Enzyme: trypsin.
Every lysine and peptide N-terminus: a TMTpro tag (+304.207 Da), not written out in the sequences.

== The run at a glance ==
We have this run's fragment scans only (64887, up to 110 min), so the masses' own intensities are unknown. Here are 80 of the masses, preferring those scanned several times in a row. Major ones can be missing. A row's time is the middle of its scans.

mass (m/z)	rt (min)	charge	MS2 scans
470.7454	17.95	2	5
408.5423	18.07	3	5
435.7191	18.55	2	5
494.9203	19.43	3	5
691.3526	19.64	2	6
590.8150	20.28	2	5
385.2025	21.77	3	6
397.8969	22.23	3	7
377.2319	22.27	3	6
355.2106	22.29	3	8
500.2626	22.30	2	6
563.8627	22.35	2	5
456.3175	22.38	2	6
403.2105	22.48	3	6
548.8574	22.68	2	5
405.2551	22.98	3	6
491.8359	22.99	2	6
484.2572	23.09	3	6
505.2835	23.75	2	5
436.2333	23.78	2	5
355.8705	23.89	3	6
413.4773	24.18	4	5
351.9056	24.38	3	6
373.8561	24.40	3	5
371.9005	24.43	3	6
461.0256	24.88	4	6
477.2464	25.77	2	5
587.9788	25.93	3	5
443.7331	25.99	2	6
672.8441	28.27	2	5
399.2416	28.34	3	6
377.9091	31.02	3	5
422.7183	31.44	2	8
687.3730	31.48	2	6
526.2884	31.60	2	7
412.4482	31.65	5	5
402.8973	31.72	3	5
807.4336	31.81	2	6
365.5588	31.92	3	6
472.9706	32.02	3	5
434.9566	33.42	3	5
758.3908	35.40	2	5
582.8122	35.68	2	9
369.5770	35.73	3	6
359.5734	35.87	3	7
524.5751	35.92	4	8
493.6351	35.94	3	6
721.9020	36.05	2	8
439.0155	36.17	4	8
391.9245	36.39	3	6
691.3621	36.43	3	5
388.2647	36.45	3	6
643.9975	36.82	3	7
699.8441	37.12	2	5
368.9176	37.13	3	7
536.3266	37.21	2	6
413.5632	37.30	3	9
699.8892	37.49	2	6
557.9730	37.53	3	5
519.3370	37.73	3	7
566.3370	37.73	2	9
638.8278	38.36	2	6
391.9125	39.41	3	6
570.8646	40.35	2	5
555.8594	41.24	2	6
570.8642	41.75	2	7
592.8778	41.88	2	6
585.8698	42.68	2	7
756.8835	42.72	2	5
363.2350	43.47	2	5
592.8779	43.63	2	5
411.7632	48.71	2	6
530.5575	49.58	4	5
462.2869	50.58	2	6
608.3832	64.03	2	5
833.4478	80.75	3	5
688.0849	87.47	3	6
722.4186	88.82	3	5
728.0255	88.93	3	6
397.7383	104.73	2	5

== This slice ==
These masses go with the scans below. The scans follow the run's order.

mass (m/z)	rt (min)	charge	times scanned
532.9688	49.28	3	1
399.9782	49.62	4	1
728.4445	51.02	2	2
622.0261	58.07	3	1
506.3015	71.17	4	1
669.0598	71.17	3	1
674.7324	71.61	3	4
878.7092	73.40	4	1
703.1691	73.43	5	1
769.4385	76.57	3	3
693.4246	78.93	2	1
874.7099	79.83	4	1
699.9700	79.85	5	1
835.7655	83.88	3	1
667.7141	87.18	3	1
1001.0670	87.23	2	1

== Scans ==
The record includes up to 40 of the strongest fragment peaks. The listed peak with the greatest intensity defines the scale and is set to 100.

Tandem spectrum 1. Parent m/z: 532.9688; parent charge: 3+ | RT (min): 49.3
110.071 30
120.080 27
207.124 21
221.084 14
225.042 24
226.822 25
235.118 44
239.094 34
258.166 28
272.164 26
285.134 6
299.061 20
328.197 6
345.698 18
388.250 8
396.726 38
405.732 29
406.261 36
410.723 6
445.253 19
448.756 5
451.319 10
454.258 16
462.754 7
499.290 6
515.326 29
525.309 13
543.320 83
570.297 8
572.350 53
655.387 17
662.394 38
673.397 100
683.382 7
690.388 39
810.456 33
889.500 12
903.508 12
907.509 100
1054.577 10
Match: THFPHTGGLLGR
Certainty: high
Interpreted peaks: 515.326 (y5), 258.166 (y5(2+)), 572.350 (y6), 673.397 (y7), 810.456 (y8), 405.732 (y8(2+)), 907.509 (y9), 454.258 (y9(2+)), 1054.577 (y10), 406.261 (b1), 543.320 (b2), 272.164 (b2(2+)), 690.388 (b3), 345.698 (b3(2+)), 462.754 (b5(2+)), 570.297 (b8(2+)), 683.382 (b10(2+)), 328.197 (y3-NH3), 655.387 (y7-H2O), 396.726 (y8-H2O(2+)), 889.500 (y9-H2O), 445.253 (y9-H2O(2+)), 525.309 (b2-H2O), 662.394 (a3), 207.124 (internal PH-CO), 235.118 (internal PH), 285.134 (internal HF), 110.071 (immonium H), 120.080 (immonium F)

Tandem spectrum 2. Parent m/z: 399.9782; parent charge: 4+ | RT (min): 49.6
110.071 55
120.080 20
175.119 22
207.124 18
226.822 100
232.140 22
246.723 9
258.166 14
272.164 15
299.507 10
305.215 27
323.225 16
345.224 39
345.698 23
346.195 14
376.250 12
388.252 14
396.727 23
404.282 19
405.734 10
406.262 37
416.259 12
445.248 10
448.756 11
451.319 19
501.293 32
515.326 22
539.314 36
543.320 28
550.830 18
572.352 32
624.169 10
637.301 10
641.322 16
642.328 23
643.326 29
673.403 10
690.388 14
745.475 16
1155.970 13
The same neutral mass as scan 1, at another charge and at about the same time. Recurring here: scan 1's b2(2+), b3, b3(2+), y5, y5(2+), y6, y7 and y8(2+).
Match: THFPHTGGLLGR
Certainty: high
Interpreted peaks: 175.119 (y1), 232.140 (y2), 345.224 (y3), 515.326 (y5), 258.166 (y5(2+)), 572.352 (y6), 673.403 (y7), 405.734 (y8(2+)), 406.262 (b1), 543.320 (b2), 272.164 (b2(2+)), 690.388 (b3), 345.698 (b3(2+)), 396.727 (y8-H2O(2+)), 110.071 (immonium H), 120.080 (immonium F), 305.215 (whole tag)

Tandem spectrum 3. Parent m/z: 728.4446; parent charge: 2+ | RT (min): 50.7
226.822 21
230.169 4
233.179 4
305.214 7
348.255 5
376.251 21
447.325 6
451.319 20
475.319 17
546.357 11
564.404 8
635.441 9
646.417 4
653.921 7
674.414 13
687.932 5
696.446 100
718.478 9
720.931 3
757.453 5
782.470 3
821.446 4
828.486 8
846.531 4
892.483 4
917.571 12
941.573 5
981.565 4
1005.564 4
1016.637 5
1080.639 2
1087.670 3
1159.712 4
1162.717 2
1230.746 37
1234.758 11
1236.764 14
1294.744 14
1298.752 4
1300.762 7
Match: AVAQM[Oxidation]ALK
Certainty: high
Interpreted peaks: 451.319 (y1), 564.404 (y2), 635.441 (y3), 782.470 (y4), 981.565 (y6), 1080.639 (y7), 376.251 (b1), 475.319 (b2), 546.357 (b3), 674.414 (b4), 821.446 (b5), 892.483 (b6), 1005.564 (b7), 718.478 (y4-CH4SO), 846.531 (y5-CH4SO), 917.571 (y6-CH4SO), 1016.637 (y7-CH4SO), 757.453 (b5-CH4SO), 828.486 (b6-CH4SO), 941.573 (b7-CH4SO), 348.255 (a1), 447.325 (a2), 646.417 (a4), 696.446 (precursor-CH4SO(2+)), 305.214 (whole tag)

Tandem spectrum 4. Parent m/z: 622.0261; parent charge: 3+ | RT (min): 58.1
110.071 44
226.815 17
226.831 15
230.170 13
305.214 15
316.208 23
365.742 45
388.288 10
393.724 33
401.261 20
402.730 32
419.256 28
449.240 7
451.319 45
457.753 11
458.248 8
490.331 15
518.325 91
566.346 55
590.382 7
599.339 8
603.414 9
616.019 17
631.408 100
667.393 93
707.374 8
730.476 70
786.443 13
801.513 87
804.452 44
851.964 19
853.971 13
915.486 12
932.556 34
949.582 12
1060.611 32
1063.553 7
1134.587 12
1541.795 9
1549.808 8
Match: NVIVAMQHTDK
Certainty: high
Interpreted peaks: 451.319 (y1), 566.346 (y2), 667.393 (y3), 804.452 (y4), 402.730 (y4(2+)), 1063.553 (y6), 1134.587 (y7), 419.256 (b1), 518.325 (b2), 631.408 (b3), 730.476 (b4), 801.513 (b5), 932.556 (b6), 1060.611 (b7), 599.339 (b8(2+)), 707.374 (b10(2+)), 786.443 (y4-H2O), 393.724 (y4-H2O(2+)), 915.486 (y5-NH3), 457.753 (y5-H2O(2+)), 458.248 (y5-NH3(2+)), 490.331 (a2), 603.414 (a3), 616.019 (precursor-H2O(3+)), 110.071 (immonium H), 305.214 (whole tag)

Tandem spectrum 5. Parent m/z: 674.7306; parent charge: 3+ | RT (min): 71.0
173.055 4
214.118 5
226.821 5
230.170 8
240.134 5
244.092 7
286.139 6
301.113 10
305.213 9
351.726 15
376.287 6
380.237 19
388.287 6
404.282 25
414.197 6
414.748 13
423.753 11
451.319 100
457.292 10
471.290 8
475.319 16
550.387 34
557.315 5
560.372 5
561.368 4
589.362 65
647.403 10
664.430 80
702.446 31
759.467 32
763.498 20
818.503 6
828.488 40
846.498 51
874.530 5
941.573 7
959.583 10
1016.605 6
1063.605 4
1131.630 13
Match: VANLGSLGDQVNVK
Certainty: high
Interpreted peaks: 451.319 (y1), 550.387 (y2), 664.430 (y3), 763.498 (y4), 1063.605 (y7), 404.282 (b1), 475.319 (b2), 589.362 (b3), 702.446 (b4), 759.467 (b5), 846.498 (b6), 959.583 (b7), 1016.605 (b8), 1131.630 (b9), 647.403 (y3-NH3), 874.530 (y5-NH3), 828.488 (b6-H2O), 941.573 (b7-H2O), 376.287 (a1), 561.368 (a3), 818.503 (a6), 173.055 (internal GD), 214.118 (internal VN), 244.092 (internal DQ), 286.139 (internal LGD), 301.113 (internal GDQ), 414.197 (internal LGDQ), 305.213 (whole tag)

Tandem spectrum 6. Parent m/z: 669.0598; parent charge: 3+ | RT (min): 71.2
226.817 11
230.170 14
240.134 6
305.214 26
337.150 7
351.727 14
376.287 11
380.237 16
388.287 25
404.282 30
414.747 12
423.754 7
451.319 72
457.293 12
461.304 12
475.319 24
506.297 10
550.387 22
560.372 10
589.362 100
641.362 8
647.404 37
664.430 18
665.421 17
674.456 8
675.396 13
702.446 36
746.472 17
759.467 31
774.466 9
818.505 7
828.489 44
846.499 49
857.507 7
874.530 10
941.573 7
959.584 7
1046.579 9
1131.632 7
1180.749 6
Compared with scan 5, this peptide measures about 17.01 Da lighter. The peaks in common include that scan's b3, b4, b5, b6, b7, b9, y1 and y2. Shifted by that mass: that scan's y3 to 647.404, y4 to 746.472, y7 to 1046.579.
Match: VANLGSLGDQVN[Ammonia-loss]VK
Certainty: medium
Could also be: VANLGSLGDQ[Ammonia-loss]VNVK [very low]
Positional isomers that this scan does not fully resolve.
Interpreted peaks, assuming the first: 451.319 (y1), 550.387 (y2), 647.404 (y3), 746.472 (y4), 874.530 (y5), 1046.579 (y7), 404.282 (b1), 475.319 (b2), 589.362 (b3), 702.446 (b4), 759.467 (b5), 846.499 (b6), 959.584 (b7), 1131.632 (b9), 857.507 (y5-NH3), 828.489 (b6-H2O), 941.573 (b7-H2O), 376.287 (a1), 674.456 (a4), 818.505 (a6), 305.214 (whole tag)

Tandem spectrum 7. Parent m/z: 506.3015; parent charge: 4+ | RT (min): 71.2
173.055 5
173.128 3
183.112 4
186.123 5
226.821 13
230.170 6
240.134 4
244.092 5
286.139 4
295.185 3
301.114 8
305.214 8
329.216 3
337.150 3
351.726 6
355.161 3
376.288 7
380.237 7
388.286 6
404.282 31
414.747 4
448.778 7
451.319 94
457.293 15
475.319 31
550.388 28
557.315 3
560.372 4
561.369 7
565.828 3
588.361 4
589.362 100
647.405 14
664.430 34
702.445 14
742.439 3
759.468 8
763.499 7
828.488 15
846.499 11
The same neutral mass as scan 5, at another charge and at about the same time. The peaks in common include scan 5's b3, b4, b5, b6, y1, y2, y3 and y4.
Match: VANLGSLGDQVNVK
Certainty: high
Interpreted peaks: 451.319 (y1), 550.388 (y2), 664.430 (y3), 763.499 (y4), 404.282 (b1), 475.319 (b2), 589.362 (b3), 702.445 (b4), 759.468 (b5), 846.499 (b6), 647.405 (y3-NH3), 742.439 (b5-NH3), 828.488 (b6-H2O), 376.288 (a1), 561.369 (a3), 173.055 (internal GD), 244.092 (internal DQ), 286.139 (internal LGD), 301.114 (internal GDQ), 305.214 (whole tag)

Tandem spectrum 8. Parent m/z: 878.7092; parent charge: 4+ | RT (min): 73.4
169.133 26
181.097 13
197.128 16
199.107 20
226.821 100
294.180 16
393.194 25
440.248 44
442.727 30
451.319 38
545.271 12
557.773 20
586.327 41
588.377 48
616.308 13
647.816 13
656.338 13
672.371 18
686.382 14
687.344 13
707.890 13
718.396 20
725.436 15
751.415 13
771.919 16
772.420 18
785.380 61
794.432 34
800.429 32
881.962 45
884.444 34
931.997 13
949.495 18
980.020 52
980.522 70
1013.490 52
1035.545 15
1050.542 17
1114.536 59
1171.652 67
Match: GFM[Oxidation]EVETPTLQPVYGGAAATPFTTHHK
Certainty: high
Interpreted peaks: 451.319 (y1), 588.377 (y2), 725.436 (y3), 1171.652 (y7), 586.327 (y7(2+)), 672.371 (y9(2+)), 707.890 (y10(2+)), 771.919 (y12(2+)), 800.429 (y13(2+)), 881.962 (y14(2+)), 980.020 (y16(2+)), 656.338 (b3), 785.380 (b4), 884.444 (b5), 1013.490 (b6), 1114.536 (b7), 1035.545 (y17-NH3(2+)), 949.495 (b6-CH4SO), 1050.542 (b7-CH4SO), 169.133 (internal PV-CO), 181.097 (internal TP-H2O), 197.128 (internal PV), 199.107 (internal TP), 440.248 (internal PTLQ), 545.271 (internal PVYGGA), 772.420 (y12(2+) iso1), 980.522 (y16(2+) iso1)

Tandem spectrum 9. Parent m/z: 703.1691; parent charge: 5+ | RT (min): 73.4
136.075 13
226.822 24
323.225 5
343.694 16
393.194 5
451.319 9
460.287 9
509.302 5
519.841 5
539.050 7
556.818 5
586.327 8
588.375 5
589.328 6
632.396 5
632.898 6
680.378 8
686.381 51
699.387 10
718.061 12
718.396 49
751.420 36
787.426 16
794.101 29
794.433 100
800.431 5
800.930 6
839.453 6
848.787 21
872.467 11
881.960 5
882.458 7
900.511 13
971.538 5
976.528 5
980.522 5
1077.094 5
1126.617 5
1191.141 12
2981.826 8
Same neutral mass as scan 8, in a different charge state and at about the same time. The peaks in common include scan 8's y1, y2, y7(2+), y13(2+) and y14(2+).
Match: GFM[Oxidation]EVETPTLQPVYGGAAATPFTTHHK
Certainty: low
Interpreted peaks: 451.319 (y1), 588.375 (y2), 586.327 (y7(2+)), 800.431 (y13(2+)), 881.960 (y14(2+)), 509.302 (b2), 136.075 (immonium Y), 800.930 (y13(2+) iso1), 882.458 (y14(2+) iso1)

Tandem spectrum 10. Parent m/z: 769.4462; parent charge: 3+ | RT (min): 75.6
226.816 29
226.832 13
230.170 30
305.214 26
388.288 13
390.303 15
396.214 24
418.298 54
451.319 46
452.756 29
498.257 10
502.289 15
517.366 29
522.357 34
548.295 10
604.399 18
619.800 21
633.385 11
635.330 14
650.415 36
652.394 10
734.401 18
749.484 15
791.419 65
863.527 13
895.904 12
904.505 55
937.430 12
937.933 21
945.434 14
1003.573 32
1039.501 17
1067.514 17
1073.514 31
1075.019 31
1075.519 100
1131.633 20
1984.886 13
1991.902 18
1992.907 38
Match: AGDSVGLVQIAQNVQAK
Certainty: high
Interpreted peaks: 451.319 (y1), 522.357 (y2), 650.415 (y3), 749.484 (y4), 863.527 (y5), 548.295 (b3), 635.330 (b4), 734.401 (b5), 791.419 (b6), 904.505 (b7), 1003.573 (b8), 1131.633 (b9), 633.385 (y3-NH3), 305.214 (whole tag)

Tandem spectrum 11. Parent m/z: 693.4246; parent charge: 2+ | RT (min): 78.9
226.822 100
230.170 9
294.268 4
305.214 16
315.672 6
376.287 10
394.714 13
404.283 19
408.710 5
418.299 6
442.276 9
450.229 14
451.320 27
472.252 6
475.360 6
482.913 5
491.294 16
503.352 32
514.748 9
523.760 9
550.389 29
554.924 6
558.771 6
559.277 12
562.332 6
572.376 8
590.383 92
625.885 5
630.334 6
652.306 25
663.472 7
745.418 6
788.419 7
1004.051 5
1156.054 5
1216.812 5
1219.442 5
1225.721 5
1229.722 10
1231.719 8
Match: no confident match

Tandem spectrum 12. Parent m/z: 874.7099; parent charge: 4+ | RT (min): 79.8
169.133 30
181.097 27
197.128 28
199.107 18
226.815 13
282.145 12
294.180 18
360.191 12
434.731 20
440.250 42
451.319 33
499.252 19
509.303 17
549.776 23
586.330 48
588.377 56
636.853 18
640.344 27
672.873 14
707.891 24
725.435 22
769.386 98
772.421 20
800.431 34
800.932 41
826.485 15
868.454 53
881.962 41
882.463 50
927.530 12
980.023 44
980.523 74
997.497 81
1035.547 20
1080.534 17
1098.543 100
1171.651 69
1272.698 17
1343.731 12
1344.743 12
Relative to scan 8, the neutral mass is about 16.00 Da lighter. The peaks in common include that scan's y2, y3, y7, y7(2+), y10(2+), y13(2+), y14(2+) and y16(2+). Shifted by that mass: that scan's b3 to 640.344, b4 to 769.386, b5 to 868.454, b6 to 997.497, b7 to 1098.543.
Match: GFMEVETPTLQPVYGGAAATPFTTHHK
Certainty: high
Interpreted peaks: 451.319 (y1), 588.377 (y2), 725.435 (y3), 826.485 (y4), 927.530 (y5), 1171.651 (y7), 586.330 (y7(2+)), 1272.698 (y8), 636.853 (y8(2+)), 1343.731 (y9), 707.891 (y10(2+)), 800.431 (y13(2+)), 881.962 (y14(2+)), 980.023 (y16(2+)), 509.303 (b2), 640.344 (b3), 769.386 (b4), 868.454 (b5), 997.497 (b6), 1098.543 (b7), 1035.547 (y17-NH3(2+)), 1080.534 (b7-H2O), 169.133 (internal PV-CO), 181.097 (internal TP-H2O), 197.128 (internal PV), 199.107 (internal TP), 360.191 (internal PVY), 440.250 (internal PTLQ), 800.932 (y13(2+) iso1), 882.463 (y14(2+) iso1), 980.523 (y16(2+) iso1), 1344.743 (y9 iso1)

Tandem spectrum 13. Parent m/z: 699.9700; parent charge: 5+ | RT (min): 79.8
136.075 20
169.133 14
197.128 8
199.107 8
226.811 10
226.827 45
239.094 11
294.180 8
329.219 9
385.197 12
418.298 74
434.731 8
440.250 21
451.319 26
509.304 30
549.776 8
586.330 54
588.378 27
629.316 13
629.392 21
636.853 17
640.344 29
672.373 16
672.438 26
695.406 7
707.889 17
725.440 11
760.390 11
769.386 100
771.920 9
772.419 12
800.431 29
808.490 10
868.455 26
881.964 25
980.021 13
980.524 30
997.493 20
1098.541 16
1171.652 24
Same neutral mass as scan 12, in a different charge state and at about the same time. Recurring here: that scan's y3, y7, y7(2+), y8(2+), y10(2+), y13(2+), y14(2+) and y16(2+).
Match: GFMEVETPTLQPVYGGAAATPFTTHHK
Certainty: high
Interpreted peaks: 451.319 (y1), 588.378 (y2), 725.440 (y3), 1171.652 (y7), 586.330 (y7(2+)), 636.853 (y8(2+)), 672.373 (y9(2+)), 707.889 (y10(2+)), 771.920 (y12(2+)), 800.431 (y13(2+)), 881.964 (y14(2+)), 980.021 (y16(2+)), 509.304 (b2), 640.344 (b3), 769.386 (b4), 868.455 (b5), 997.493 (b6), 1098.541 (b7), 169.133 (internal PV-CO), 197.128 (internal PV), 199.107 (internal TP), 440.250 (internal PTLQ), 136.075 (immonium Y), 772.419 (y12(2+) iso1), 980.524 (y16(2+) iso1)

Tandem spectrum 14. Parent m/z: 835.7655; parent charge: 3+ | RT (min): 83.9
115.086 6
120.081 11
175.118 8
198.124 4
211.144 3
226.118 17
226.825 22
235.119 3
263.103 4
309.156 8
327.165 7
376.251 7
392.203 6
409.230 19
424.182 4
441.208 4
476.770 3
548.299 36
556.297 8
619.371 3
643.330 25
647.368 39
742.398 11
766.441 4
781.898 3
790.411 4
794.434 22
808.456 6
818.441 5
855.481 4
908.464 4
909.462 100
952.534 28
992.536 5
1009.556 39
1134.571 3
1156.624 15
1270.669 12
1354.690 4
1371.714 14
Match: AGDVFDPQTNFGPLVSFPHR
Certainty: high
Interpreted peaks: 175.118 (y1), 409.230 (y3), 556.297 (y4), 643.330 (y5), 742.398 (y6), 855.481 (y7), 952.534 (y8), 476.770 (y8(2+)), 1009.556 (y9), 1156.624 (y10), 1270.669 (y11), 1371.714 (y12), 376.251 (b1), 548.299 (b3), 647.368 (b4), 794.434 (b5), 909.462 (b6), 1134.571 (b8), 392.203 (y3-NH3), 992.536 (y9-NH3), 1354.690 (y12-NH3), 619.371 (a4), 766.441 (a5), 198.124 (internal PQ-CO), 211.144 (internal PL), 226.118 (internal PQ), 235.119 (internal PH), 263.103 (internal FD), 309.156 (internal PQT-H2O), 327.165 (internal PQT), 441.208 (internal PQTN), 120.081 (immonium F)

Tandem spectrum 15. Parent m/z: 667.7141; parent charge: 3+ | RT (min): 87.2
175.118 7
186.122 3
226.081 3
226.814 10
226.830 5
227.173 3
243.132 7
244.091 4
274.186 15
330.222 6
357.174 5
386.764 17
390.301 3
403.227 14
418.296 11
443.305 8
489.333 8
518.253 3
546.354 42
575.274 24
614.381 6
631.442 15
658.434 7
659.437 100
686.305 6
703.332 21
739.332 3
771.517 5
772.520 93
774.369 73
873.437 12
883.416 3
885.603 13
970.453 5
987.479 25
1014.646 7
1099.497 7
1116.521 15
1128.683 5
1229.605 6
Match: IAGILLENVAQGDEVR
Certainty: high
Interpreted peaks: 175.118 (y1), 274.186 (y2), 403.227 (y3), 518.253 (y4), 575.274 (y5), 703.332 (y6), 774.369 (y7), 873.437 (y8), 987.479 (y9), 1116.521 (y10), 1229.605 (y11), 418.296 (b1), 489.333 (b2), 546.354 (b3), 659.437 (b4), 772.520 (b5), 885.603 (b6), 1014.646 (b7), 1128.683 (b8), 686.305 (y6-NH3), 970.453 (y9-NH3), 1099.497 (y10-NH3), 390.301 (a1), 631.442 (a4), 226.081 (internal EN-H2O), 227.173 (internal IL), 243.132 (internal LE), 244.091 (internal EN), 357.174 (internal LEN)

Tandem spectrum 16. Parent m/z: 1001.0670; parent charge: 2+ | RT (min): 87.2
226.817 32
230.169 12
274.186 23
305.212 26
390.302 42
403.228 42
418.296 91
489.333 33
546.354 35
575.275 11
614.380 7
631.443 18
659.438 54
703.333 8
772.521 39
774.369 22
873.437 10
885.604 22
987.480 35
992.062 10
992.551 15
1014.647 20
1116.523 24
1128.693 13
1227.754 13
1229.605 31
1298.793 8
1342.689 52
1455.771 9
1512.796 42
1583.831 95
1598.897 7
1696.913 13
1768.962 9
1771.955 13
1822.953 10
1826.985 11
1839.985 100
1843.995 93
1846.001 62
The same neutral mass as scan 15, at another charge and at about the same time. The peaks in common include scan 15's y3, y5, y6, y7, y8, y9, y10 and y11.
Match: IAGILLENVAQGDEVR
Certainty: high
Interpreted peaks: 274.186 (y2), 403.228 (y3), 575.275 (y5), 703.333 (y6), 774.369 (y7), 873.437 (y8), 987.480 (y9), 1116.523 (y10), 1229.605 (y11), 1342.689 (y12), 1455.771 (y13), 1512.796 (y14), 1583.831 (y15), 418.296 (b1), 489.333 (b2), 546.354 (b3), 659.438 (b4), 772.521 (b5), 885.604 (b6), 1014.647 (b7), 1128.693 (b8), 1227.754 (b9), 1298.793 (b10), 1598.897 (b13), 390.302 (a1), 631.443 (a4), 992.062 (precursor-H2O(2+)), 992.551 (precursor-NH3(2+)), 305.212 (whole tag)

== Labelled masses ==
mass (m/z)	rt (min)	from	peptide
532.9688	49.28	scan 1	THFPHTGGLLGR
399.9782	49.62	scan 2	THFPHTGGLLGR
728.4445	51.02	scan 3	AVAQM[Oxidation]ALK
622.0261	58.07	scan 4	NVIVAMQHTDK
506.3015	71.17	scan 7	VANLGSLGDQVNVK
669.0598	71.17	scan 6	VANLGSLGDQVN[Ammonia-loss]VK (uncertain)
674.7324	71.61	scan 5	VANLGSLGDQVNVK
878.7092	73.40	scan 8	GFM[Oxidation]EVETPTLQPVYGGAAATPFTTHHK
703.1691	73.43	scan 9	GFM[Oxidation]EVETPTLQPVYGGAAATPFTTHHK (uncertain)
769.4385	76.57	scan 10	AGDSVGLVQIAQNVQAK
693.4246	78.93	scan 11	not assigned
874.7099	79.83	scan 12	GFMEVETPTLQPVYGGAAATPFTTHHK
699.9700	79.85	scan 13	GFMEVETPTLQPVYGGAAATPFTTHHK
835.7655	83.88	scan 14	AGDVFDPQTNFGPLVSFPHR
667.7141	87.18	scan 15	IAGILLENVAQGDEVR
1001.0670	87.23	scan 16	IAGILLENVAQGDEVR